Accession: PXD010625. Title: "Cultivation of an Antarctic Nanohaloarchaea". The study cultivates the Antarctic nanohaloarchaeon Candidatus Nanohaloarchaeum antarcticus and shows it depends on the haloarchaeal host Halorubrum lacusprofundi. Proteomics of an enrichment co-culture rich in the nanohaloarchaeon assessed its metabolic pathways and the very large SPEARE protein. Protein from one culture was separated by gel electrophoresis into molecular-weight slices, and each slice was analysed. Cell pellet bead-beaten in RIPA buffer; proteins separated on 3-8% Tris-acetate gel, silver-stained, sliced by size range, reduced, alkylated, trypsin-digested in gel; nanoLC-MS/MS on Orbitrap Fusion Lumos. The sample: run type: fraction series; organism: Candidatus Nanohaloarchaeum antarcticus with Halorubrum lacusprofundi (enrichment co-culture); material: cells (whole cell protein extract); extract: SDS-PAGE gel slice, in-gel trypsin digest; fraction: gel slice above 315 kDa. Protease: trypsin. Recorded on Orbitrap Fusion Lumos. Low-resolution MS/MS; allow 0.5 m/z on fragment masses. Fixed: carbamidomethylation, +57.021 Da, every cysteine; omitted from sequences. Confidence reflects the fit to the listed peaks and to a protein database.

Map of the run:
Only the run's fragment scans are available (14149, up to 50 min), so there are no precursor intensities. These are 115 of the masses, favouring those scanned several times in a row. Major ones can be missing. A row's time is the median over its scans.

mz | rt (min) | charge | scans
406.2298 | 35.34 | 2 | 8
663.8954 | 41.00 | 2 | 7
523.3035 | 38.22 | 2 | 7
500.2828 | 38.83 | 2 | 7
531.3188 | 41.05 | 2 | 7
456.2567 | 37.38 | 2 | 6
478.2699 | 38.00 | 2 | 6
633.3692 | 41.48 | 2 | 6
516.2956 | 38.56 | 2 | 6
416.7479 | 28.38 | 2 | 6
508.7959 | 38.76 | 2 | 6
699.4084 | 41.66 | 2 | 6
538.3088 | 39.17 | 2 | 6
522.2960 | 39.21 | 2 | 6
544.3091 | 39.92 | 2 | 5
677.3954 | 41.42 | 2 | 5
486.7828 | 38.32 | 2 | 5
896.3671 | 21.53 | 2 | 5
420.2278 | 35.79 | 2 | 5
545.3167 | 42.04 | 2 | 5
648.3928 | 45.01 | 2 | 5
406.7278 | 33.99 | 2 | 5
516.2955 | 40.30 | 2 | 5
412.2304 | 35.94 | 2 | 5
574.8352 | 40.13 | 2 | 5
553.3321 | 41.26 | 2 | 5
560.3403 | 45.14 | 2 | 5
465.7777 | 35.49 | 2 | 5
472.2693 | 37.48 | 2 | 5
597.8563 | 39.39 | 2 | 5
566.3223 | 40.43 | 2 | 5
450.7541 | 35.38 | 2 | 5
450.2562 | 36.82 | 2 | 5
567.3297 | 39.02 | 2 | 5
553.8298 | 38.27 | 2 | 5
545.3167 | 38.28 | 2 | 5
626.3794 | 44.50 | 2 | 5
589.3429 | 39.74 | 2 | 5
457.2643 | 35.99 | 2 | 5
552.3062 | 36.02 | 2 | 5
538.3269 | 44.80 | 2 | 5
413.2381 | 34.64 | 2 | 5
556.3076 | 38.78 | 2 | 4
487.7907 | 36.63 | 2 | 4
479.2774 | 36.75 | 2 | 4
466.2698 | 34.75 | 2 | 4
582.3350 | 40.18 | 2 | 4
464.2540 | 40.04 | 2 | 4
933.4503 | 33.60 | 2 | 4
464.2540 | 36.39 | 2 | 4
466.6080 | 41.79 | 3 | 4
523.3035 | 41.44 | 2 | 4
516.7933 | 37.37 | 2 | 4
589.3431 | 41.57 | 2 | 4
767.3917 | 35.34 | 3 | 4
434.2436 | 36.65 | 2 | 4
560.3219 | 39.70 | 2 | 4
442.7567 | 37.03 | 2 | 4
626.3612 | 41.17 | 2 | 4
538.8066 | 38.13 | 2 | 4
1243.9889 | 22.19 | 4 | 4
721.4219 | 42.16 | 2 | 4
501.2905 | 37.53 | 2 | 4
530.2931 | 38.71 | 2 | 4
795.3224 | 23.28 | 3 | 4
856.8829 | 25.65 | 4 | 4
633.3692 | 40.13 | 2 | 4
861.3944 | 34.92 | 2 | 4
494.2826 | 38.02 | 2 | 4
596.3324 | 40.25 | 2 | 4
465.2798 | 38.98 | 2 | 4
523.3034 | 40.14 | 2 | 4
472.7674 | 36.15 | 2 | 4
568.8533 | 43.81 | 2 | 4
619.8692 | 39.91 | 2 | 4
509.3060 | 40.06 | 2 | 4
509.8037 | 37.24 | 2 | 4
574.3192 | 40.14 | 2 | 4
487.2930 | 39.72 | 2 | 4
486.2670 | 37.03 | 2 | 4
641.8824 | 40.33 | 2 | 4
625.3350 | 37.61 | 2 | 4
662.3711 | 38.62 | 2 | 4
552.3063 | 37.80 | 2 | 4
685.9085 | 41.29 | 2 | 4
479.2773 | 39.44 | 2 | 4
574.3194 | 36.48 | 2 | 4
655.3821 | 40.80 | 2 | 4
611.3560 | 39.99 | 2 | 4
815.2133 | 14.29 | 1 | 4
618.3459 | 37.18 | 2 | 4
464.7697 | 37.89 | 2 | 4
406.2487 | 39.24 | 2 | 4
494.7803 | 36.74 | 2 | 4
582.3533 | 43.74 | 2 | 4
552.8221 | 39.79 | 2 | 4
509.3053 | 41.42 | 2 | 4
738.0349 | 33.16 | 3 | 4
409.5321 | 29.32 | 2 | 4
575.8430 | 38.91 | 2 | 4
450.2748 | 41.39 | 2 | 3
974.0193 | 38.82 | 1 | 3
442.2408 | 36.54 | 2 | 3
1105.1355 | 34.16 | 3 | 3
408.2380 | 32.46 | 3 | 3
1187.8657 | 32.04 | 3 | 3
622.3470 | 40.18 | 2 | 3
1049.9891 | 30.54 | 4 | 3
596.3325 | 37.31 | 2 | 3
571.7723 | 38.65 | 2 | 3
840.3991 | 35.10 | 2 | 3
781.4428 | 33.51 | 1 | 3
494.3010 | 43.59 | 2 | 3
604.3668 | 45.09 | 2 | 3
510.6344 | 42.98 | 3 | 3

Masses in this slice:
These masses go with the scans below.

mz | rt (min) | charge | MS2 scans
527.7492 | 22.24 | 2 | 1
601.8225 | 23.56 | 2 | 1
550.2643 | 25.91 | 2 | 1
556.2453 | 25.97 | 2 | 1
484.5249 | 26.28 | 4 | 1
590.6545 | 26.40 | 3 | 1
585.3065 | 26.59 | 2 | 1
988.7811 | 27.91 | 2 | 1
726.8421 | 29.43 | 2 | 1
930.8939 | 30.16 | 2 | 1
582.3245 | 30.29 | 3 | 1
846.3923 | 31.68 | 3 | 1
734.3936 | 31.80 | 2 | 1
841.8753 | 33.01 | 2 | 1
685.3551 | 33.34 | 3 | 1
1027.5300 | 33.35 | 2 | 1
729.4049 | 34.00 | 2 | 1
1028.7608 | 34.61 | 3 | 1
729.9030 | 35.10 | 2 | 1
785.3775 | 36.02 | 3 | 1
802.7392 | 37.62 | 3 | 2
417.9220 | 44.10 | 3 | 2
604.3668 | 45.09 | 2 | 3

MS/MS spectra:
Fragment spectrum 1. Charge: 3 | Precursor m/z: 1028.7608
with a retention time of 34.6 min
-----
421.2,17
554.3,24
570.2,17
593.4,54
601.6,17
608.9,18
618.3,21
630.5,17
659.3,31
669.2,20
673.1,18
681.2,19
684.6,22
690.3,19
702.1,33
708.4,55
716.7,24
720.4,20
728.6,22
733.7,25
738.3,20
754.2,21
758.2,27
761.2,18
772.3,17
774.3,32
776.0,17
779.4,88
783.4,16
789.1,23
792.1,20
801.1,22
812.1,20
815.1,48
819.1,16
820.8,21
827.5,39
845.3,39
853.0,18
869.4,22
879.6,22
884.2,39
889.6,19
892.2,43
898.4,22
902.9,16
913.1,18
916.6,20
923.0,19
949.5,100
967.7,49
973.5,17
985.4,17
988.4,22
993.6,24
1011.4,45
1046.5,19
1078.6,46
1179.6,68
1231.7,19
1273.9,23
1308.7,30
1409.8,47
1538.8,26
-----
Match: SDQEQADAAEDADEAETETEGLADGDFVR
How sure: 99%
Competing matches: none in contention
Labelled peaks:
-----
421.2,17 (y3)
554.3,24 (?)
570.2,17 (b5-H2O)
593.4,54 (y5)
601.6,17 (?)
608.9,18 (?)
618.3,21 (?)
630.5,17 (?)
659.3,31 (b6)
669.2,20 (?)
673.1,18 (?)
681.2,19 (?)
684.6,22 (?)
690.3,19 (?)
702.1,33 (?)
708.4,55 (y6)
716.7,24 (?)
720.4,20 (?)
728.6,22 (?)
733.7,25 (?)
738.3,20 (b14++)
754.2,21 (?)
758.2,27 (?)
761.2,18 (?)
772.3,17 (?)
774.3,32 (b7)
776.0,17 (?)
779.4,88 (y7)
783.4,16 (?)
789.1,23 (?)
792.1,20 (?)
801.1,22 (?)
812.1,20 (?)
815.1,48 (?)
819.1,16 (?)
820.8,21 (?)
827.5,39 (?)
845.3,39 (b8)
853.0,18 (?)
869.4,22 (?)
879.6,22 (?)
884.2,39 (?)
889.6,19 (?)
892.2,43 (?)
898.4,22 (b9-H2O)
902.9,16 (?)
913.1,18 (?)
916.6,20 (b9)
923.0,19 (?)
949.5,100 (y9)
967.7,49 (?)
973.5,17 (?)
985.4,17 (?)
988.4,22 (?)
993.6,24 (?)
1011.4,45 (?)
1046.5,19 (?)
1078.6,46 (y10)
1179.6,68 (y11)
1231.7,19 (?)
1273.9,23 (?)
1308.7,30 (y12)
1409.8,47 (y13)
1538.8,26 (y14)
-----

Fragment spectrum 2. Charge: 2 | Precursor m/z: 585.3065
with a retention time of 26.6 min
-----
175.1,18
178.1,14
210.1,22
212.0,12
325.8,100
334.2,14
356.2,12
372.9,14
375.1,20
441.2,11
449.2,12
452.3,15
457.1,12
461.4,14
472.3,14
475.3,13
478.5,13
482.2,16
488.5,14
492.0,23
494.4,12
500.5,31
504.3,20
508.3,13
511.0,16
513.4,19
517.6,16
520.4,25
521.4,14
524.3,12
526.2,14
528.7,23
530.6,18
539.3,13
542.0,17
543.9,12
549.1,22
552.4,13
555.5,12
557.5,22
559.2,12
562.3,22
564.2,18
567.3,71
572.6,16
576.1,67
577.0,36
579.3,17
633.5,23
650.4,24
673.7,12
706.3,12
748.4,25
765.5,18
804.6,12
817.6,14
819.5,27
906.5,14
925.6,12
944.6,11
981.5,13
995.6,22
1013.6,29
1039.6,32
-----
Match: LGYADATFRR
How sure: 99%
Competing matches: none in contention
Labelled peaks:
-----
175.1,18 (y1)
178.1,14 (?)
210.1,22 (?)
212.0,12 (?)
325.8,100 (y5++)
334.2,14 (b3)
356.2,12 (?)
372.9,14 (?)
375.1,20 (?)
441.2,11 (?)
449.2,12 (?)
452.3,15 (?)
457.1,12 (?)
461.4,14 (?)
472.3,14 (?)
475.3,13 (?)
478.5,13 (y3)
482.2,16 (?)
488.5,14 (?)
492.0,23 (?)
494.4,12 (?)
500.5,31 (y8++)
504.3,20 (?)
508.3,13 (?)
511.0,16 (?)
513.4,19 (?)
517.6,16 (?)
520.4,25 (b5)
521.4,14 (?)
524.3,12 (?)
526.2,14 (?)
528.7,23 (?)
530.6,18 (?)
539.3,13 (?)
542.0,17 (?)
543.9,12 (?)
549.1,22 (?)
552.4,13 (?)
555.5,12 (?)
557.5,22 (?)
559.2,12 (?)
562.3,22 (?)
564.2,18 (?)
567.3,71 (?)
572.6,16 (?)
576.1,67 (precursor-H2O++)
577.0,36 (?)
579.3,17 (y4)
633.5,23 (?)
650.4,24 (y5)
673.7,12 (?)
706.3,12 (?)
748.4,25 (?)
765.5,18 (y6)
804.6,12 (?)
817.6,14 (?)
819.5,27 (y7-NH3)
906.5,14 (?)
925.6,12 (?)
944.6,11 (?)
981.5,13 (?)
995.6,22 (b9)
1013.6,29 (?)
1039.6,32 (y9-NH3)
-----

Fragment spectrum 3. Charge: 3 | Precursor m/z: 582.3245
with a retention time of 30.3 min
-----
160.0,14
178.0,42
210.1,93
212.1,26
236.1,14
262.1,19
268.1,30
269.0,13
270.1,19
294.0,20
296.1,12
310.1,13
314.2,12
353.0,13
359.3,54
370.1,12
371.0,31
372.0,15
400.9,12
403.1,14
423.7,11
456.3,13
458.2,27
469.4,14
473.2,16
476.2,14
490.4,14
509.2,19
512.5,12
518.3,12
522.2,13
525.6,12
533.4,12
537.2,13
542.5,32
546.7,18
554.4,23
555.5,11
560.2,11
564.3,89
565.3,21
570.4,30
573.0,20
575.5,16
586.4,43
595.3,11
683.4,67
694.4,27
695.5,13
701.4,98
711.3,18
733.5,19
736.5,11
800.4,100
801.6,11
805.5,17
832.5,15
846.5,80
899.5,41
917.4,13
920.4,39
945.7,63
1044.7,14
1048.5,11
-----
Match: IKGAAEIYVVDQVPSR
How sure: 99%
Competing matches: none in contention
Labelled peaks:
-----
160.0,14 (?)
178.0,42 (?)
210.1,93 (?)
212.1,26 (?)
236.1,14 (?)
262.1,19 (y2)
268.1,30 (?)
269.0,13 (?)
270.1,19 (?)
294.0,20 (?)
296.1,12 (?)
310.1,13 (?)
314.2,12 (?)
353.0,13 (?)
359.3,54 (y3)
370.1,12 (?)
371.0,31 (?)
372.0,15 (?)
400.9,12 (y7++)
403.1,14 (?)
423.7,11 (?)
456.3,13 (?)
458.2,27 (y4)
469.4,14 (?)
473.2,16 (?)
476.2,14 (?)
490.4,14 (?)
509.2,19 (?)
512.5,12 (?)
518.3,12 (?)
522.2,13 (?)
525.6,12 (?)
533.4,12 (?)
537.2,13 (?)
542.5,32 (?)
546.7,18 (?)
554.4,23 (?)
555.5,11 (?)
560.2,11 (?)
564.3,89 (?)
565.3,21 (?)
570.4,30 (b6)
573.0,20 (?)
575.5,16 (?)
586.4,43 (y5)
595.3,11 (?)
683.4,67 (b7)
694.4,27 (?)
695.5,13 (?)
701.4,98 (y6)
711.3,18 (?)
733.5,19 (b14-H2O++)
736.5,11 (?)
800.4,100 (y7)
801.6,11 (y7 13C)
805.5,17 (?)
832.5,15 (?)
846.5,80 (b8)
899.5,41 (y8)
917.4,13 (?)
920.4,39 (?)
945.7,63 (b9)
1044.7,14 (b10)
1048.5,11 (?)
-----

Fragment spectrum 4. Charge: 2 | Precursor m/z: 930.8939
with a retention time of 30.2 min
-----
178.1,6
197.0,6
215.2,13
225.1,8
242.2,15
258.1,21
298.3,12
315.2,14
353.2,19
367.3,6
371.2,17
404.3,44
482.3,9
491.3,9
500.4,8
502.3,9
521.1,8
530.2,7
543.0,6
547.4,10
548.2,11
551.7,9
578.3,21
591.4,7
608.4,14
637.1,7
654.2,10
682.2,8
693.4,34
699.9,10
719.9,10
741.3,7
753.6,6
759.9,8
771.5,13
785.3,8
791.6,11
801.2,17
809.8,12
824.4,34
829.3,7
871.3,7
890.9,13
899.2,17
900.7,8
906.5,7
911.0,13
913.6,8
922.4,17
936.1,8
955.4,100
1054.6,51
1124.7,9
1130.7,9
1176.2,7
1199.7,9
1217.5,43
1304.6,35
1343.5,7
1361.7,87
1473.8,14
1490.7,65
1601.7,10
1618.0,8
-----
Match: ELQEGSYVMMDSSPCK
How sure: 99%
Competing matches: none in contention
Labelled peaks:
-----
178.1,6 (?)
197.0,6 (?)
215.2,13 (a2)
225.1,8 (b2-H2O)
242.2,15 (?)
258.1,21 (?)
298.3,12 (?)
315.2,14 (?)
353.2,19 (b3-H2O)
367.3,6 (?)
371.2,17 (b3)
404.3,44 (y3)
482.3,9 (b4-H2O)
491.3,9 (y4)
500.4,8 (b4)
502.3,9 (?)
521.1,8 (?)
530.2,7 (?)
543.0,6 (?)
547.4,10 (?)
548.2,11 (?)
551.7,9 (?)
578.3,21 (y5)
591.4,7 (?)
608.4,14 (?)
637.1,7 (?)
654.2,10 (?)
682.2,8 (?)
693.4,34 (y6)
699.9,10 (?)
719.9,10 (?)
741.3,7 (?)
753.6,6 (?)
759.9,8 (?)
771.5,13 (?)
785.3,8 (?)
791.6,11 (?)
801.2,17 (?)
809.8,12 (y14++)
824.4,34 (y7)
829.3,7 (?)
871.3,7 (?)
890.9,13 (?)
899.2,17 (?)
900.7,8 (?)
906.5,7 (b8)
911.0,13 (?)
913.6,8 (?)
922.4,17 (?)
936.1,8 (?)
955.4,100 (y8)
1054.6,51 (y9)
1124.7,9 (?)
1130.7,9 (?)
1176.2,7 (?)
1199.7,9 (?)
1217.5,43 (y10)
1304.6,35 (y11)
1343.5,7 (y12-H2O)
1361.7,87 (y12)
1473.8,14 (?)
1490.7,65 (y13)
1601.7,10 (y14-NH3)
1618.0,8 (?)
-----

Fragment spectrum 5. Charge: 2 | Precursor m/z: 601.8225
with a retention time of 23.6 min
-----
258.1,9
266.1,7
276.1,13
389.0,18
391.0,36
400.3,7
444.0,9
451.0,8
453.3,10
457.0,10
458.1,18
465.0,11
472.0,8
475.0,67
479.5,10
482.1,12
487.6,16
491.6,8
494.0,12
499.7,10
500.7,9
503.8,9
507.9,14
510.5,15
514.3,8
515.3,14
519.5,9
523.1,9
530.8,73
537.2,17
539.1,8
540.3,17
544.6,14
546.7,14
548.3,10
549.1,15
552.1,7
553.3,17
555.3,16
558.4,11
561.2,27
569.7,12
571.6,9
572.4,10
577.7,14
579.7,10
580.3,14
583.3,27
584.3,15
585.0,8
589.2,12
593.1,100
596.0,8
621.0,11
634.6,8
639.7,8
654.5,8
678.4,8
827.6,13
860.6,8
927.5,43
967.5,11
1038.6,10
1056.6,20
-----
Match: RIALAEGTDEK
How sure: 95%
Competing matches: none in contention
Labelled peaks:
-----
258.1,9 (y2-H2O)
266.1,7 (y5-H2O++)
276.1,13 (y2)
389.0,18 (?)
391.0,36 (y3)
400.3,7 (?)
444.0,9 (?)
451.0,8 (?)
453.3,10 (?)
457.0,10 (?)
458.1,18 (?)
465.0,11 (?)
472.0,8 (?)
475.0,67 (?)
479.5,10 (?)
482.1,12 (?)
487.6,16 (?)
491.6,8 (?)
494.0,12 (?)
499.7,10 (?)
500.7,9 (?)
503.8,9 (?)
507.9,14 (?)
510.5,15 (?)
514.3,8 (?)
515.3,14 (?)
519.5,9 (?)
523.1,9 (?)
530.8,73 (?)
537.2,17 (?)
539.1,8 (?)
540.3,17 (?)
544.6,14 (?)
546.7,14 (?)
548.3,10 (?)
549.1,15 (y5)
552.1,7 (?)
553.3,17 (?)
555.3,16 (?)
558.4,11 (?)
561.2,27 (?)
569.7,12 (?)
571.6,9 (?)
572.4,10 (?)
577.7,14 (?)
579.7,10 (?)
580.3,14 (?)
583.3,27 (?)
584.3,15 (?)
585.0,8 (?)
589.2,12 (?)
593.1,100 (precursor-H2O++)
596.0,8 (?)
621.0,11 (?)
634.6,8 (?)
639.7,8 (?)
654.5,8 (b6)
678.4,8 (y6)
827.6,13 (?)
860.6,8 (?)
927.5,43 (b9)
967.5,11 (?)
1038.6,10 (?)
1056.6,20 (b10)
-----

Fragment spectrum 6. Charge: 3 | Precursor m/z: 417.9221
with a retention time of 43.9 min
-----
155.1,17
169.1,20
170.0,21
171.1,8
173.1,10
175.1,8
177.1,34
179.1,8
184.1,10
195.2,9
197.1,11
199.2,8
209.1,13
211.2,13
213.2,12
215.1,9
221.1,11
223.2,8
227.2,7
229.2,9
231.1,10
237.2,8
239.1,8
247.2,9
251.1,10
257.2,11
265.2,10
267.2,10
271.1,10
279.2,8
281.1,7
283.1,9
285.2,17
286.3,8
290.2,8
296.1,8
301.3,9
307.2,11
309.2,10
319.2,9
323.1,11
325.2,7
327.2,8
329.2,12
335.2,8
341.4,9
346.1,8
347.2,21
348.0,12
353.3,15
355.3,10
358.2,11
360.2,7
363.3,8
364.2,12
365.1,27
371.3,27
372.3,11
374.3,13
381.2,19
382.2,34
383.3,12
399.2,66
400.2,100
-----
Match: no confident match

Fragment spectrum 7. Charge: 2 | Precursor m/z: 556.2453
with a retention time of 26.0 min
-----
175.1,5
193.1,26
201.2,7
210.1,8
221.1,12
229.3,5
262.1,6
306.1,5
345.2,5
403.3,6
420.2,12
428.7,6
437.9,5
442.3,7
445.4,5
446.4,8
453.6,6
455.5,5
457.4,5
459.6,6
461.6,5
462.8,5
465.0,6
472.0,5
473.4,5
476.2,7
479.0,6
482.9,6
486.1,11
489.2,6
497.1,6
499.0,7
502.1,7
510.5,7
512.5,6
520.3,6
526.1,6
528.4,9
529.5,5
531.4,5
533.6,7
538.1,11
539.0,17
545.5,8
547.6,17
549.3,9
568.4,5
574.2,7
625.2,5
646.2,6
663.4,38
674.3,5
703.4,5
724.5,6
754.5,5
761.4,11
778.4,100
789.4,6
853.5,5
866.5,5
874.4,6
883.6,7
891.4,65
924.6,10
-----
Match: GYLDNENMR
How sure: 99%
Competing matches: none in contention
Labelled peaks:
-----
175.1,5 (y1)
193.1,26 (a2)
201.2,7 (?)
210.1,8 (?)
221.1,12 (b2)
229.3,5 (?)
262.1,6 (?)
306.1,5 (?)
345.2,5 (?)
403.3,6 (y3-NH3)
420.2,12 (y3)
428.7,6 (?)
437.9,5 (?)
442.3,7 (?)
445.4,5 (?)
446.4,8 (y7++)
453.6,6 (?)
455.5,5 (?)
457.4,5 (?)
459.6,6 (?)
461.6,5 (?)
462.8,5 (?)
465.0,6 (?)
472.0,5 (?)
473.4,5 (?)
476.2,7 (?)
479.0,6 (?)
482.9,6 (?)
486.1,11 (?)
489.2,6 (?)
497.1,6 (?)
499.0,7 (?)
502.1,7 (?)
510.5,7 (?)
512.5,6 (?)
520.3,6 (?)
526.1,6 (?)
528.4,9 (?)
529.5,5 (?)
531.4,5 (?)
533.6,7 (?)
538.1,11 (?)
539.0,17 (?)
545.5,8 (?)
547.6,17 (precursor-H2O++)
549.3,9 (y4)
568.4,5 (?)
574.2,7 (?)
625.2,5 (?)
646.2,6 (?)
663.4,38 (y5)
674.3,5 (b6-H2O)
703.4,5 (?)
724.5,6 (?)
754.5,5 (?)
761.4,11 (y6-NH3)
778.4,100 (y6)
789.4,6 (b7-NH3)
853.5,5 (?)
866.5,5 (?)
874.4,6 (y7-NH3)
883.6,7 (?)
891.4,65 (y7)
924.6,10 (?)
-----

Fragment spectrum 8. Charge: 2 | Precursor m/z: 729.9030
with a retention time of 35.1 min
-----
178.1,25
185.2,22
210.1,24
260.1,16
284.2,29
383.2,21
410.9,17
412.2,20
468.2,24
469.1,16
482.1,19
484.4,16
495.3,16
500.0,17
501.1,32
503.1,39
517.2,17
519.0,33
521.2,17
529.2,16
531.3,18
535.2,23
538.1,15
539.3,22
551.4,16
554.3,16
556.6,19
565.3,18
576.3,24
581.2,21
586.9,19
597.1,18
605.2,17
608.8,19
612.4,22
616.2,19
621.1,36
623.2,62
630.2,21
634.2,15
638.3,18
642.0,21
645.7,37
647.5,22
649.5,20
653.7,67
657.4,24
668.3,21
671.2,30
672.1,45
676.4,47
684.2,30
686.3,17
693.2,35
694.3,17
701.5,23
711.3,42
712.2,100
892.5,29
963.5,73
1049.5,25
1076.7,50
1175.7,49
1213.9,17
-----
Match: ALVVLANMASNVEK
How sure: 95%
Competing matches: none in contention
Labelled peaks:
-----
178.1,25 (?)
185.2,22 (b2)
210.1,24 (?)
260.1,16 (?)
284.2,29 (b3)
383.2,21 (b4)
410.9,17 (?)
412.2,20 (?)
468.2,24 (?)
469.1,16 (?)
482.1,19 (?)
484.4,16 (?)
495.3,16 (?)
500.0,17 (?)
501.1,32 (?)
503.1,39 (?)
517.2,17 (?)
519.0,33 (?)
521.2,17 (?)
529.2,16 (?)
531.3,18 (?)
535.2,23 (?)
538.1,15 (?)
539.3,22 (?)
551.4,16 (?)
554.3,16 (?)
556.6,19 (?)
565.3,18 (?)
576.3,24 (y5)
581.2,21 (?)
586.9,19 (?)
597.1,18 (?)
605.2,17 (?)
608.8,19 (?)
612.4,22 (?)
616.2,19 (?)
621.1,36 (?)
623.2,62 (?)
630.2,21 (?)
634.2,15 (?)
638.3,18 (?)
642.0,21 (?)
645.7,37 (?)
647.5,22 (y6)
649.5,20 (?)
653.7,67 (?)
657.4,24 (?)
668.3,21 (?)
671.2,30 (?)
672.1,45 (?)
676.4,47 (?)
684.2,30 (?)
686.3,17 (?)
693.2,35 (?)
694.3,17 (?)
701.5,23 (?)
711.3,42 (?)
712.2,100 (?)
892.5,29 (y8)
963.5,73 (y9)
1049.5,25 (?)
1076.7,50 (y10)
1175.7,49 (y11)
1213.9,17 (?)
-----

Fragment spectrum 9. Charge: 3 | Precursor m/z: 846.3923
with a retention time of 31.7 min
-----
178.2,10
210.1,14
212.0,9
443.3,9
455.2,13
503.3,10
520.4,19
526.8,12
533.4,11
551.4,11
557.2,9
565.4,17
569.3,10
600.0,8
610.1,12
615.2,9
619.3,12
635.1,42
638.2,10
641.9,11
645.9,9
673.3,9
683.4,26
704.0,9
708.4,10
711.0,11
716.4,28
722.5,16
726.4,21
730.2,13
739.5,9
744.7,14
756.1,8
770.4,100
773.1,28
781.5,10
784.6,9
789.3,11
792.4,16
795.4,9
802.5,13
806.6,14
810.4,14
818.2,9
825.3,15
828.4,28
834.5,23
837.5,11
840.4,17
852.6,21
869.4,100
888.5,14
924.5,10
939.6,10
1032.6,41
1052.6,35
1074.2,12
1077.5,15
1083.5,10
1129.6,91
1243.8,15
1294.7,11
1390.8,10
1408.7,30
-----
Match: LTVGPTPDAPETDNPYVSYNCAR
How sure: 99%
Competing matches: none in contention
Labelled peaks:
-----
178.2,10 (?)
210.1,14 (?)
212.0,9 (?)
443.3,9 (?)
455.2,13 (?)
503.3,10 (y4-NH3)
520.4,19 (y4)
526.8,12 (?)
533.4,11 (?)
551.4,11 (b6-H2O)
557.2,9 (?)
565.4,17 (y9++)
569.3,10 (b6)
600.0,8 (?)
610.1,12 (?)
615.2,9 (?)
619.3,12 (?)
635.1,42 (?)
638.2,10 (?)
641.9,11 (?)
645.9,9 (?)
673.3,9 (?)
683.4,26 (y5)
704.0,9 (?)
708.4,10 (?)
711.0,11 (?)
716.4,28 (?)
722.5,16 (?)
726.4,21 (?)
730.2,13 (?)
739.5,9 (?)
744.7,14 (?)
756.1,8 (?)
770.4,100 (y6)
773.1,28 (?)
781.5,10 (b8)
784.6,9 (?)
789.3,11 (?)
792.4,16 (?)
795.4,9 (?)
802.5,13 (?)
806.6,14 (?)
810.4,14 (?)
818.2,9 (?)
825.3,15 (?)
828.4,28 (?)
834.5,23 (b9-H2O or y14-H2O++)
837.5,11 (?)
840.4,17 (?)
852.6,21 (b9)
869.4,100 (y7)
888.5,14 (?)
924.5,10 (?)
939.6,10 (?)
1032.6,41 (y8)
1052.6,35 (?)
1074.2,12 (?)
1077.5,15 (?)
1083.5,10 (?)
1129.6,91 (y9)
1243.8,15 (y10)
1294.7,11 (b13)
1390.8,10 (?)
1408.7,30 (b14)
-----

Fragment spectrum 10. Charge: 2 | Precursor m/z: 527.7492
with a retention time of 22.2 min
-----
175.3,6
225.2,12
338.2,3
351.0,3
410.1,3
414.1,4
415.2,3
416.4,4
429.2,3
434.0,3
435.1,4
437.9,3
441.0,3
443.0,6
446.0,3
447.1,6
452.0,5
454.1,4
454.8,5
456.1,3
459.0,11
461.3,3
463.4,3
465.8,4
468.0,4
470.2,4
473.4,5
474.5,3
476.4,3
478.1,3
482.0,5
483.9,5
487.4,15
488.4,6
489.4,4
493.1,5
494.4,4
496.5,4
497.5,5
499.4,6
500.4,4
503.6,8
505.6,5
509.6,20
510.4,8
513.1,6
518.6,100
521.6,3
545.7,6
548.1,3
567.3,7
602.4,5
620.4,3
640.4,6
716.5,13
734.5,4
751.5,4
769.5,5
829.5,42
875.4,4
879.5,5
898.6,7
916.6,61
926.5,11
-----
Match: unassigned

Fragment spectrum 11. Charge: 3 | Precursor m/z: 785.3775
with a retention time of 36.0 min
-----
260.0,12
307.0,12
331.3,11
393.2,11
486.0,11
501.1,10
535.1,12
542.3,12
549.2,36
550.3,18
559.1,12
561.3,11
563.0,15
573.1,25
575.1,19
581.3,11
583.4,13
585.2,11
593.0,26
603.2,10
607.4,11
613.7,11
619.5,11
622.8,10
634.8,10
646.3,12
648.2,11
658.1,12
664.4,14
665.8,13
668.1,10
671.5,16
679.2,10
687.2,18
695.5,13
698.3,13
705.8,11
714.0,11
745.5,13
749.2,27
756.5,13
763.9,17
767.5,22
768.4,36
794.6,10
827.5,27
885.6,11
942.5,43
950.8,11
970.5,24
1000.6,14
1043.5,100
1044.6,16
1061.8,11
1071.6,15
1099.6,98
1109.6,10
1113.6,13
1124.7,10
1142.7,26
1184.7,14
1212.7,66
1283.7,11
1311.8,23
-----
Match: VDDALRQGDELVTDYDSMIAK
How sure: 90%
Competing matches: none in contention
Labelled peaks:
-----
260.0,12 (?)
307.0,12 (?)
331.3,11 (y3)
393.2,11 (?)
486.0,11 (b9++)
501.1,10 (?)
535.1,12 (?)
542.3,12 (?)
549.2,36 (?)
550.3,18 (?)
559.1,12 (?)
561.3,11 (?)
563.0,15 (?)
573.1,25 (?)
575.1,19 (?)
581.3,11 (?)
583.4,13 (?)
585.2,11 (?)
593.0,26 (?)
603.2,10 (?)
607.4,11 (?)
613.7,11 (?)
619.5,11 (?)
622.8,10 (?)
634.8,10 (?)
646.3,12 (?)
648.2,11 (?)
658.1,12 (?)
664.4,14 (y6)
665.8,13 (?)
668.1,10 (?)
671.5,16 (?)
679.2,10 (?)
687.2,18 (?)
695.5,13 (?)
698.3,13 (?)
705.8,11 (?)
714.0,11 (?)
745.5,13 (?)
749.2,27 (?)
756.5,13 (?)
763.9,17 (?)
767.5,22 (?)
768.4,36 (?)
794.6,10 (?)
827.5,27 (y7)
885.6,11 (?)
942.5,43 (y8)
950.8,11 (?)
970.5,24 (b9)
1000.6,14 (?)
1043.5,100 (y9)
1044.6,16 (y9 13C)
1061.8,11 (?)
1071.6,15 (?)
1099.6,98 (b10)
1109.6,10 (?)
1113.6,13 (?)
1124.7,10 (?)
1142.7,26 (y10)
1184.7,14 (?)
1212.7,66 (b11)
1283.7,11 (?)
1311.8,23 (b12)
-----

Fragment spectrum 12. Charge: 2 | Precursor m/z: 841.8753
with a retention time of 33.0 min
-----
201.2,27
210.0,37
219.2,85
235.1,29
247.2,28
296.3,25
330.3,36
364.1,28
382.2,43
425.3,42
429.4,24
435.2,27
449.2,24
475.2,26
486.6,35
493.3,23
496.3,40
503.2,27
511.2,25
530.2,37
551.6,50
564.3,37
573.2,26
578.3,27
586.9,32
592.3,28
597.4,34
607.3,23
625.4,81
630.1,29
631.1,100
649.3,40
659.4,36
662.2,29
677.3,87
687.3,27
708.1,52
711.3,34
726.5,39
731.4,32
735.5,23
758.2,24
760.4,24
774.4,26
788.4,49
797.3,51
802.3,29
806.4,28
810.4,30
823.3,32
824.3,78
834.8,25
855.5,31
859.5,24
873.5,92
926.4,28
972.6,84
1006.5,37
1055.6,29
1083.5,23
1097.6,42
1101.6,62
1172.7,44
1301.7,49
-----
Match: FVEDGEPVVEAEYAE
How sure: 99%
Competing matches: none in contention
Labelled peaks:
-----
201.2,27 (y2-H2O)
210.0,37 (?)
219.2,85 (y2 or a2)
235.1,29 (?)
247.2,28 (b2)
296.3,25 (?)
330.3,36 (?)
364.1,28 (y3-H2O)
382.2,43 (y3)
425.3,42 (?)
429.4,24 (?)
435.2,27 (?)
449.2,24 (?)
475.2,26 (?)
486.6,35 (?)
493.3,23 (y4-H2O)
496.3,40 (?)
503.2,27 (?)
511.2,25 (y4)
530.2,37 (b5-H2O)
551.6,50 (?)
564.3,37 (?)
573.2,26 (?)
578.3,27 (?)
586.9,32 (?)
592.3,28 (?)
597.4,34 (?)
607.3,23 (?)
625.4,81 (?)
630.1,29 (?)
631.1,100 (?)
649.3,40 (a6)
659.4,36 (b6-H2O)
662.2,29 (?)
677.3,87 (b6)
687.3,27 (?)
708.1,52 (?)
711.3,34 (y6)
726.5,39 (?)
731.4,32 (?)
735.5,23 (?)
758.2,24 (?)
760.4,24 (?)
774.4,26 (b7)
788.4,49 (?)
797.3,51 (?)
802.3,29 (?)
806.4,28 (?)
810.4,30 (y7)
823.3,32 (?)
824.3,78 (?)
834.8,25 (?)
855.5,31 (b8-H2O)
859.5,24 (?)
873.5,92 (b8)
926.4,28 (?)
972.6,84 (b9)
1006.5,37 (y9)
1055.6,29 (?)
1083.5,23 (b10-H2O)
1097.6,42 (?)
1101.6,62 (b10)
1172.7,44 (b11)
1301.7,49 (b12)
-----

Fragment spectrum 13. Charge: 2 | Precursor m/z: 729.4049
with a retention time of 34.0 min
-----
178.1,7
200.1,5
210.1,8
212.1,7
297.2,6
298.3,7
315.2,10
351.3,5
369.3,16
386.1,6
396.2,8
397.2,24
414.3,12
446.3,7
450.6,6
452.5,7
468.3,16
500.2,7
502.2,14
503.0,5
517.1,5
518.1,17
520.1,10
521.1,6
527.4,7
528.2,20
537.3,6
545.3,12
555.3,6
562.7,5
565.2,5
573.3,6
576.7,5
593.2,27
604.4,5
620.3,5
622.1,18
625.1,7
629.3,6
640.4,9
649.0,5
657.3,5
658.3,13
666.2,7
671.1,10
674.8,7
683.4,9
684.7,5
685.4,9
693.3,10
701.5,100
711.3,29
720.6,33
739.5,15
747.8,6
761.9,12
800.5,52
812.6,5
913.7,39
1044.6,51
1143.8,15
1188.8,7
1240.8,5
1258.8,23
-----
Match: QADVMIVPGTIVSK
How sure: 99%
Competing matches: none in contention
Labelled peaks:
-----
178.1,7 (?)
200.1,5 (b2)
210.1,8 (?)
212.1,7 (?)
297.2,6 (b3-H2O)
298.3,7 (b3-NH3)
315.2,10 (b3)
351.3,5 (y7++)
369.3,16 (?)
386.1,6 (a4)
396.2,8 (b4-H2O)
397.2,24 (b4-NH3)
414.3,12 (b4)
446.3,7 (y4)
450.6,6 (?)
452.5,7 (?)
468.3,16 (?)
500.2,7 (?)
502.2,14 (?)
503.0,5 (?)
517.1,5 (?)
518.1,17 (?)
520.1,10 (?)
521.1,6 (?)
527.4,7 (b5-H2O)
528.2,20 (b5-NH3)
537.3,6 (?)
545.3,12 (b5)
555.3,6 (?)
562.7,5 (?)
565.2,5 (?)
573.3,6 (?)
576.7,5 (?)
593.2,27 (?)
604.4,5 (y6)
620.3,5 (?)
622.1,18 (?)
625.1,7 (?)
629.3,6 (?)
640.4,9 (b6-H2O)
649.0,5 (?)
657.3,5 (?)
658.3,13 (b6)
666.2,7 (?)
671.1,10 (?)
674.8,7 (?)
683.4,9 (y7-H2O)
684.7,5 (?)
685.4,9 (?)
693.3,10 (?)
701.5,100 (y7)
711.3,29 (?)
720.6,33 (precursor-H2O++)
739.5,15 (b7-H2O)
747.8,6 (?)
761.9,12 (?)
800.5,52 (y8)
812.6,5 (?)
913.7,39 (y9)
1044.6,51 (y10)
1143.8,15 (y11)
1188.8,7 (?)
1240.8,5 (y12-H2O)
1258.8,23 (y12)
-----

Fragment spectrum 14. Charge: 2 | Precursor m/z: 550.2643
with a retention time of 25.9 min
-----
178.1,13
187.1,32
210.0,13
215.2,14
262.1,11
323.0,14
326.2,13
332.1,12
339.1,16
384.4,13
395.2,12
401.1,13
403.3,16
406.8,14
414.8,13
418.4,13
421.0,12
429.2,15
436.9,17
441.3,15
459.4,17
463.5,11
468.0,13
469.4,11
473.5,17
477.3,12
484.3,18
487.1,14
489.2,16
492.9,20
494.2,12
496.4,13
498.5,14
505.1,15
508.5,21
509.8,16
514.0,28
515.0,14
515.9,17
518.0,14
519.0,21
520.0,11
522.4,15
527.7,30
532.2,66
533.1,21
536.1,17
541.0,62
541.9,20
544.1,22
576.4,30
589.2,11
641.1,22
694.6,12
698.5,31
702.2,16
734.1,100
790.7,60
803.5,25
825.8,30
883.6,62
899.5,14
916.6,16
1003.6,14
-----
Match: none found

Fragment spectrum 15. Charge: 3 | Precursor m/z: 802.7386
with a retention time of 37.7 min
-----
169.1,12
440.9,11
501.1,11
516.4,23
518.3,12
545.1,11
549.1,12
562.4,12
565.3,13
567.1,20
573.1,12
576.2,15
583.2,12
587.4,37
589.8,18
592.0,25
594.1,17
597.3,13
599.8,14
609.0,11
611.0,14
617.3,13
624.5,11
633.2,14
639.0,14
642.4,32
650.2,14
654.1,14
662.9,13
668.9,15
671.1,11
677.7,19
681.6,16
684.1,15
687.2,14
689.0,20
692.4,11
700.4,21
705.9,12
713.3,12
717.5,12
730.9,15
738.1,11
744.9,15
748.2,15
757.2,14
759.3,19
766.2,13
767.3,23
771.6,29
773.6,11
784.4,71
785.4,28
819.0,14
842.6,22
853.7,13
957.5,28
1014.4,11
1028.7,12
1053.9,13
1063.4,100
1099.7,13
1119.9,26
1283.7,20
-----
Match: APLPDDVRADAADAADAALAGLNGR
How sure: 99%
Competing matches: none in contention
Labelled peaks:
-----
169.1,12 (b2)
440.9,11 (?)
501.1,11 (?)
516.4,23 (y5)
518.3,12 (?)
545.1,11 (?)
549.1,12 (?)
562.4,12 (?)
565.3,13 (?)
567.1,20 (?)
573.1,12 (?)
576.2,15 (?)
583.2,12 (?)
587.4,37 (y6)
589.8,18 (?)
592.0,25 (?)
594.1,17 (?)
597.3,13 (?)
599.8,14 (?)
609.0,11 (?)
611.0,14 (?)
617.3,13 (?)
624.5,11 (?)
633.2,14 (?)
639.0,14 (?)
642.4,32 (?)
650.2,14 (?)
654.1,14 (?)
662.9,13 (?)
668.9,15 (?)
671.1,11 (?)
677.7,19 (?)
681.6,16 (?)
684.1,15 (?)
687.2,14 (?)
689.0,20 (?)
692.4,11 (?)
700.4,21 (y7)
705.9,12 (?)
713.3,12 (?)
717.5,12 (?)
730.9,15 (?)
738.1,11 (?)
744.9,15 (?)
748.2,15 (?)
757.2,14 (?)
759.3,19 (?)
766.2,13 (?)
767.3,23 (?)
771.6,29 (y8)
773.6,11 (?)
784.4,71 (?)
785.4,28 (?)
819.0,14 (?)
842.6,22 (y9)
853.7,13 (?)
957.5,28 (y10 or y20++)
1014.4,11 (?)
1028.7,12 (y11)
1053.9,13 (?)
1063.4,100 (y22++)
1099.7,13 (y12)
1119.9,26 (y23++)
1283.7,20 (?)
-----

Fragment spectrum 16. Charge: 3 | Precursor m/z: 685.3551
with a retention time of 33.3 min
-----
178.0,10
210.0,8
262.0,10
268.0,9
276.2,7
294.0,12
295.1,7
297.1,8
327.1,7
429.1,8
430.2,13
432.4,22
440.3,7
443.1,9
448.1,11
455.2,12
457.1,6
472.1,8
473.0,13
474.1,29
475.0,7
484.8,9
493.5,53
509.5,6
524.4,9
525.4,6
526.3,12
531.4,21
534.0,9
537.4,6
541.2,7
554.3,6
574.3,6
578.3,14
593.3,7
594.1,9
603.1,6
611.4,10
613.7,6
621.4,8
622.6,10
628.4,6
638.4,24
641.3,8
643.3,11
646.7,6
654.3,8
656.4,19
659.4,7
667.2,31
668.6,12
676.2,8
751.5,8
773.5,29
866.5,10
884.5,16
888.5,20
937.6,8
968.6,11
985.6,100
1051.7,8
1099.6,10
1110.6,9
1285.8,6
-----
Match: QLAETILDANPDNQVGVTR
How sure: 99%
Competing matches: none in contention
Labelled peaks:
-----
178.0,10 (?)
210.0,8 (?)
262.0,10 (?)
268.0,9 (?)
276.2,7 (y2)
294.0,12 (?)
295.1,7 (?)
297.1,8 (?)
327.1,7 (?)
429.1,8 (?)
430.2,13 (?)
432.4,22 (y4)
440.3,7 (?)
443.1,9 (?)
448.1,11 (?)
455.2,12 (?)
457.1,6 (?)
472.1,8 (?)
473.0,13 (?)
474.1,29 (?)
475.0,7 (?)
484.8,9 (?)
493.5,53 (y9++)
509.5,6 (?)
524.4,9 (?)
525.4,6 (?)
526.3,12 (b5-NH3 or b10-H2O++)
531.4,21 (y5)
534.0,9 (?)
537.4,6 (?)
541.2,7 (?)
554.3,6 (?)
574.3,6 (?)
578.3,14 (?)
593.3,7 (?)
594.1,9 (?)
603.1,6 (?)
611.4,10 (?)
613.7,6 (?)
621.4,8 (?)
622.6,10 (?)
628.4,6 (a6)
638.4,24 (b6-H2O)
641.3,8 (b12++)
643.3,11 (y12++)
646.7,6 (?)
654.3,8 (?)
656.4,19 (b6)
659.4,7 (y6)
667.2,31 (?)
668.6,12 (?)
676.2,8 (?)
751.5,8 (b7-H2O)
773.5,29 (y7)
866.5,10 (b8-H2O)
884.5,16 (b8)
888.5,20 (y8)
937.6,8 (?)
968.6,11 (?)
985.6,100 (y9)
1051.7,8 (b10-H2O)
1099.6,10 (y10)
1110.6,9 (?)
1285.8,6 (y12)
-----

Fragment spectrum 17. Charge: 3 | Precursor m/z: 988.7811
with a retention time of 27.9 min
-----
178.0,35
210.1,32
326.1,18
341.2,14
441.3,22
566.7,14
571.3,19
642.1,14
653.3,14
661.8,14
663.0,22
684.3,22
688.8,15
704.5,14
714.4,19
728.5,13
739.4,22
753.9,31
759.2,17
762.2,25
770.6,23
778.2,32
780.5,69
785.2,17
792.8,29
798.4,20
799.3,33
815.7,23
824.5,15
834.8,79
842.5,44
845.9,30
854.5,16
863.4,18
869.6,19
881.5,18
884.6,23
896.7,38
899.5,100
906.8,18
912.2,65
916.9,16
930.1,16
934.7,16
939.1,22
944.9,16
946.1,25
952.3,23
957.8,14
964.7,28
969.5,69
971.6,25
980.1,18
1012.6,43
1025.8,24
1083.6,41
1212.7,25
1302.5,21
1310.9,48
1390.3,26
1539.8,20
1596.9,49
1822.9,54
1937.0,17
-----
Match: GQSAPDQTEINPEGPETEAIGGAGTDHER with an M+1 precursor
How sure: 98%
Competing matches: none in contention
Labelled peaks:
-----
178.0,35 (?)
210.1,32 (?)
326.1,18 (?)
341.2,14 (?)
441.3,22 (y3 or b5)
566.7,14 (?)
571.3,19 (?)
642.1,14 (?)
653.3,14 (?)
661.8,14 (?)
663.0,22 (?)
684.3,22 (b7 or y20+++)
688.8,15 (?)
704.5,14 (?)
714.4,19 (y6)
728.5,13 (?)
739.4,22 (?)
753.9,31 (?)
759.2,17 (?)
762.2,25 (?)
770.6,23 (y15++)
778.2,32 (?)
780.5,69 (?)
785.2,17 (?)
792.8,29 (?)
798.4,20 (?)
799.3,33 (y16++)
815.7,23 (?)
824.5,15 (y8-H2O)
834.8,79 (?)
842.5,44 (y8)
845.9,30 (?)
854.5,16 (y17-H2O++)
863.4,18 (y17++)
869.6,19 (?)
881.5,18 (y9-H2O)
884.6,23 (?)
896.7,38 (?)
899.5,100 (y9)
906.8,18 (?)
912.2,65 (y18++)
916.9,16 (?)
930.1,16 (?)
934.7,16 (?)
939.1,22 (?)
944.9,16 (?)
946.1,25 (?)
952.3,23 (?)
957.8,14 (?)
964.7,28 (?)
969.5,69 (?)
971.6,25 (?)
980.1,18 (?)
1012.6,43 (y10)
1025.8,24 (y20++)
1083.6,41 (y11)
1212.7,25 (y12)
1302.5,21 (?)
1310.9,48 (y25++)
1390.3,26 (?)
1539.8,20 (y15)
1596.9,49 (y16)
1822.9,54 (y18)
1937.0,17 (y19)
-----

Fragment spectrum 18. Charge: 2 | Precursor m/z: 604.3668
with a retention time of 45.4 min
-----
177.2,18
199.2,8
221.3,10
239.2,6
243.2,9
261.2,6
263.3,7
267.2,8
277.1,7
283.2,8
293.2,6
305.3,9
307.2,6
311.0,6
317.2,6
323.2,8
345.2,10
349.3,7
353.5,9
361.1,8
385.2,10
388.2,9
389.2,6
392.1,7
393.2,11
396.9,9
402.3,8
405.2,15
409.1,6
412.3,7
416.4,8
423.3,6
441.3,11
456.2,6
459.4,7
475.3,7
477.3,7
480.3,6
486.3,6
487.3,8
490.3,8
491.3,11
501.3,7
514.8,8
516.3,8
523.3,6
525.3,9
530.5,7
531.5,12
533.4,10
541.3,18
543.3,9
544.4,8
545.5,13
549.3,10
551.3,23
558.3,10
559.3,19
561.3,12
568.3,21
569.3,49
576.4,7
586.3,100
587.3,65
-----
Match: no confident match

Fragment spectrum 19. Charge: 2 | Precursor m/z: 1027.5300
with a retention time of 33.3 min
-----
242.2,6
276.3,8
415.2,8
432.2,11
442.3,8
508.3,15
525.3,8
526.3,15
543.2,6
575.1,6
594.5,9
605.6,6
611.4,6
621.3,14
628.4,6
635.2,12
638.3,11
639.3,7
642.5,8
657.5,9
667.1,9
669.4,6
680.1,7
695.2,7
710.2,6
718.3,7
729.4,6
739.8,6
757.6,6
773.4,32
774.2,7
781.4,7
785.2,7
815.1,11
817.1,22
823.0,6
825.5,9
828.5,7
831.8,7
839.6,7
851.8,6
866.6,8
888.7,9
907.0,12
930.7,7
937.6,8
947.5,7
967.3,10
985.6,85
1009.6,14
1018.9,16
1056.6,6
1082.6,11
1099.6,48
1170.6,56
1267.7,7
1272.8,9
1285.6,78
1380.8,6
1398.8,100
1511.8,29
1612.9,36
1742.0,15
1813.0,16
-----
Same neutral mass as scan 16, in a different charge state and at about the same time. Recurring here: that scan's y2, y4, y7, y8, y9, y10 and y12.
Match: QLAETILDANPDNQVGVTR
How sure: 99%
Competing matches: none in contention
Labelled peaks:
-----
242.2,6 (b2)
276.3,8 (y2)
415.2,8 (y4-NH3)
432.2,11 (y4)
442.3,8 (b4)
508.3,15 (?)
525.3,8 (b5-H2O)
526.3,15 (b5-NH3)
543.2,6 (b5)
575.1,6 (?)
594.5,9 (?)
605.6,6 (?)
611.4,6 (?)
621.3,14 (?)
628.4,6 (a6)
635.2,12 (?)
638.3,11 (b6-H2O)
639.3,7 (?)
642.5,8 (y6-NH3)
657.5,9 (?)
667.1,9 (?)
669.4,6 (?)
680.1,7 (?)
695.2,7 (?)
710.2,6 (?)
718.3,7 (?)
729.4,6 (?)
739.8,6 (?)
757.6,6 (?)
773.4,32 (y7)
774.2,7 (y7 13C)
781.4,7 (?)
785.2,7 (?)
815.1,11 (?)
817.1,22 (?)
823.0,6 (?)
825.5,9 (?)
828.5,7 (?)
831.8,7 (?)
839.6,7 (?)
851.8,6 (?)
866.6,8 (b8-H2O)
888.7,9 (y8)
907.0,12 (y17++)
930.7,7 (?)
937.6,8 (b9-H2O)
947.5,7 (?)
967.3,10 (?)
985.6,85 (y9)
1009.6,14 (?)
1018.9,16 (?)
1056.6,6 (?)
1082.6,11 (y10-NH3)
1099.6,48 (y10)
1170.6,56 (y11)
1267.7,7 (y12-H2O)
1272.8,9 (?)
1285.6,78 (y12)
1380.8,6 (y13-H2O)
1398.8,100 (y13)
1511.8,29 (y14)
1612.9,36 (y15)
1742.0,15 (y16)
1813.0,16 (y17)
-----

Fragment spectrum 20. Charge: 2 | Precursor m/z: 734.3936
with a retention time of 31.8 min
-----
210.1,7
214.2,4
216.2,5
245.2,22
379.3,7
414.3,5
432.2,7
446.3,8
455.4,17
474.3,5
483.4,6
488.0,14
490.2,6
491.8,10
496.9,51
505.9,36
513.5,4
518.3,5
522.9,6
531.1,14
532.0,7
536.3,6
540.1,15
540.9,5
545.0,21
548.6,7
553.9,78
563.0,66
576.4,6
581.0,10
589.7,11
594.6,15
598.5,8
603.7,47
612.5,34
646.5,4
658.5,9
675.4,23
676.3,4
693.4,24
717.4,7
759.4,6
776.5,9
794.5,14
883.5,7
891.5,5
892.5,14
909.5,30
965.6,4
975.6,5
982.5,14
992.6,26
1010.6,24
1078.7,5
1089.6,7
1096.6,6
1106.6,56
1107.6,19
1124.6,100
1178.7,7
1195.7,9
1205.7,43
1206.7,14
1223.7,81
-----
Match: no reliable match

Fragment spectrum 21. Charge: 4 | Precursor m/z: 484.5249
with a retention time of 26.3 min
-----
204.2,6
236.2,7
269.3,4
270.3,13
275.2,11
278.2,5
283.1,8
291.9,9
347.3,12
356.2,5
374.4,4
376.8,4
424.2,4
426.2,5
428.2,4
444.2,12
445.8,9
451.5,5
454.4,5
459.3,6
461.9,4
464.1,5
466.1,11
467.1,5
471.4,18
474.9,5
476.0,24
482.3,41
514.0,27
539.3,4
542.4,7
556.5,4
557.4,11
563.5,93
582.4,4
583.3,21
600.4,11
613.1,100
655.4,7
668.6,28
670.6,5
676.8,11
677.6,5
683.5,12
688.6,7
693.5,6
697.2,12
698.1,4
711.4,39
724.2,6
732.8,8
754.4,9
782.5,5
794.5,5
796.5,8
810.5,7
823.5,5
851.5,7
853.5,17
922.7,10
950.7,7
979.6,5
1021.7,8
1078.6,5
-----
Match: RLPDTQVVVRNDAPVAGK
How sure: 99%
Competing matches: none in contention
Labelled peaks:
-----
204.2,6 (y2)
236.2,7 (y5++)
269.3,4 (?)
270.3,13 (b2)
275.2,11 (y3)
278.2,5 (?)
283.1,8 (?)
291.9,9 (?)
347.3,12 (?)
356.2,5 (?)
374.4,4 (y4)
376.8,4 (?)
424.2,4 (?)
426.2,5 (?)
428.2,4 (?)
444.2,12 (?)
445.8,9 (?)
451.5,5 (?)
454.4,5 (?)
459.3,6 (?)
461.9,4 (?)
464.1,5 (?)
466.1,11 (?)
467.1,5 (?)
471.4,18 (y5)
474.9,5 (?)
476.0,24 (?)
482.3,41 (b4)
514.0,27 (y10++)
539.3,4 (?)
542.4,7 (y6)
556.5,4 (?)
557.4,11 (?)
563.5,93 (y11++)
582.4,4 (?)
583.3,21 (b5)
600.4,11 (?)
613.1,100 (y12++)
655.4,7 (?)
668.6,28 (?)
670.6,5 (?)
676.8,11 (y13++)
677.6,5 (?)
683.5,12 (a6)
688.6,7 (?)
693.5,6 (b6-H2O)
697.2,12 (?)
698.1,4 (?)
711.4,39 (b6)
724.2,6 (?)
732.8,8 (?)
754.4,9 (y8-NH3)
782.5,5 (a7)
794.5,5 (?)
796.5,8 (?)
810.5,7 (b7)
823.5,5 (?)
851.5,7 (?)
853.5,17 (?)
922.7,10 (?)
950.7,7 (?)
979.6,5 (?)
1021.7,8 (?)
1078.6,5 (?)
-----

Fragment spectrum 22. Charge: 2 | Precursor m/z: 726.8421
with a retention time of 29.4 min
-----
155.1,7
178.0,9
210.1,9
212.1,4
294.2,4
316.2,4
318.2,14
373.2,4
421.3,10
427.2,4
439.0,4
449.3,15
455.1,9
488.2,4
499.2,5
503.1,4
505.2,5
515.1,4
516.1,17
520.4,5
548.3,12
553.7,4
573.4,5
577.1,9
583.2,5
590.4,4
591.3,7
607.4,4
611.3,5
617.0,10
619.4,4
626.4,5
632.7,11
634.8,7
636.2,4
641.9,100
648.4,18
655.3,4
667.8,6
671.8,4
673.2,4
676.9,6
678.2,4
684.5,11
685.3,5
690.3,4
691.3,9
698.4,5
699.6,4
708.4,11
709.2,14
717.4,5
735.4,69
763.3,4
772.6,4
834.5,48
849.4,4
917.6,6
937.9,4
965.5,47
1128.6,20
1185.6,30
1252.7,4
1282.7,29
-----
Match: GIPGYMVSGETEGR
How sure: 99%
Competing matches: none in contention
Labelled peaks:
-----
155.1,7 (?)
178.0,9 (?)
210.1,9 (?)
212.1,4 (?)
294.2,4 (?)
316.2,4 (?)
318.2,14 (?)
373.2,4 (?)
421.3,10 (?)
427.2,4 (?)
439.0,4 (?)
449.3,15 (?)
455.1,9 (?)
488.2,4 (b5)
499.2,5 (?)
503.1,4 (?)
505.2,5 (?)
515.1,4 (?)
516.1,17 (?)
520.4,5 (?)
548.3,12 (?)
553.7,4 (?)
573.4,5 (?)
577.1,9 (?)
583.2,5 (?)
590.4,4 (?)
591.3,7 (?)
607.4,4 (?)
611.3,5 (?)
617.0,10 (?)
619.4,4 (b6)
626.4,5 (?)
632.7,11 (?)
634.8,7 (?)
636.2,4 (?)
641.9,100 (y12++)
648.4,18 (y6)
655.3,4 (?)
667.8,6 (?)
671.8,4 (?)
673.2,4 (?)
676.9,6 (?)
678.2,4 (?)
684.5,11 (?)
685.3,5 (?)
690.3,4 (?)
691.3,9 (?)
698.4,5 (y13++)
699.6,4 (?)
708.4,11 (?)
709.2,14 (?)
717.4,5 (y7-H2O)
735.4,69 (y7)
763.3,4 (?)
772.6,4 (?)
834.5,48 (y8)
849.4,4 (?)
917.6,6 (?)
937.9,4 (?)
965.5,47 (y9)
1128.6,20 (y10)
1185.6,30 (y11)
1252.7,4 (?)
1282.7,29 (y12)
-----

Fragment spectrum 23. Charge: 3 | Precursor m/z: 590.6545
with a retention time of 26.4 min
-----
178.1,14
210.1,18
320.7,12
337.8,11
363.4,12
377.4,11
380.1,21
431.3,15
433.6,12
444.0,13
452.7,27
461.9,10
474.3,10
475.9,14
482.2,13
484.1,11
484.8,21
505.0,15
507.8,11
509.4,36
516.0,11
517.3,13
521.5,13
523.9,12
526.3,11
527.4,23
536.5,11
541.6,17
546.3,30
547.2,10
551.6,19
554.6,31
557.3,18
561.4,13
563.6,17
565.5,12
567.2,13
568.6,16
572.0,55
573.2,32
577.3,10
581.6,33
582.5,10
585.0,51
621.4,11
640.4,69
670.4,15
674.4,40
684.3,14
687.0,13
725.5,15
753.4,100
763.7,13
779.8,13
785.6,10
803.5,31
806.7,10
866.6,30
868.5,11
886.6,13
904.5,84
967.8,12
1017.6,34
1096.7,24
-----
Match: SRGPELIITEKDNAAR
How sure: 99%
Competing matches: none in contention
Labelled peaks:
-----
178.1,14 (?)
210.1,18 (?)
320.7,12 (b6++)
337.8,11 (y6++)
363.4,12 (?)
377.4,11 (b7++)
380.1,21 (?)
431.3,15 (y4)
433.6,12 (?)
444.0,13 (?)
452.7,27 (?)
461.9,10 (?)
474.3,10 (?)
475.9,14 (?)
482.2,13 (?)
484.1,11 (?)
484.8,21 (?)
505.0,15 (?)
507.8,11 (?)
509.4,36 (y9++)
516.0,11 (?)
517.3,13 (?)
521.5,13 (?)
523.9,12 (?)
526.3,11 (?)
527.4,23 (b5)
536.5,11 (?)
541.6,17 (?)
546.3,30 (y5)
547.2,10 (y5 13C)
551.6,19 (?)
554.6,31 (?)
557.3,18 (?)
561.4,13 (?)
563.6,17 (?)
565.5,12 (?)
567.2,13 (?)
568.6,16 (?)
572.0,55 (?)
573.2,32 (?)
577.3,10 (?)
581.6,33 (?)
582.5,10 (?)
585.0,51 (precursor-H2O+++)
621.4,11 (?)
640.4,69 (b6)
670.4,15 (b12++)
674.4,40 (y6)
684.3,14 (?)
687.0,13 (y12++)
725.5,15 (a7)
753.4,100 (b7)
763.7,13 (?)
779.8,13 (?)
785.6,10 (?)
803.5,31 (y7)
806.7,10 (?)
866.6,30 (b8)
868.5,11 (?)
886.6,13 (?)
904.5,84 (y8)
967.8,12 (?)
1017.6,34 (y9)
1096.7,24 (b10)
-----

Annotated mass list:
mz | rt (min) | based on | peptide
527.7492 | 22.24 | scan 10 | unlabelled
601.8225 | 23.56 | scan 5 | RIALAEGTDEK
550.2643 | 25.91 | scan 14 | unlabelled
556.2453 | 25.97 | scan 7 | GYLDNENMR
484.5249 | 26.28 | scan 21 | RLPDTQVVVRNDAPVAGK
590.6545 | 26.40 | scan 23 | SRGPELIITEKDNAAR
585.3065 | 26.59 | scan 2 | LGYADATFRR
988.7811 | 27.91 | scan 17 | GQSAPDQTEINPEGPETEAIGGAGTDHER with an M+1 precursor
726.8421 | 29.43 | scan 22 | GIPGYMVSGETEGR
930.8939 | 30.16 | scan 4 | ELQEGSYVMMDSSPCK
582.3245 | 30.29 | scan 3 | IKGAAEIYVVDQVPSR
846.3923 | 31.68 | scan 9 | LTVGPTPDAPETDNPYVSYNCAR
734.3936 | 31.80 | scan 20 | unlabelled
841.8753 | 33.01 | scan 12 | FVEDGEPVVEAEYAE
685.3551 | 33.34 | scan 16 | QLAETILDANPDNQVGVTR
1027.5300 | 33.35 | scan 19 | QLAETILDANPDNQVGVTR
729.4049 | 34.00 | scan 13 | QADVMIVPGTIVSK
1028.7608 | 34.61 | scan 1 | SDQEQADAAEDADEAETETEGLADGDFVR
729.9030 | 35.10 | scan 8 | ALVVLANMASNVEK
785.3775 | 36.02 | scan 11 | VDDALRQGDELVTDYDSMIAK
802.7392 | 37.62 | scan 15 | APLPDDVRADAADAADAALAGLNGR
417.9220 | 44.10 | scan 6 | unlabelled
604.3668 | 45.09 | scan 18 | probably an ethoxylated polymer, one of a series with steps of C2H4O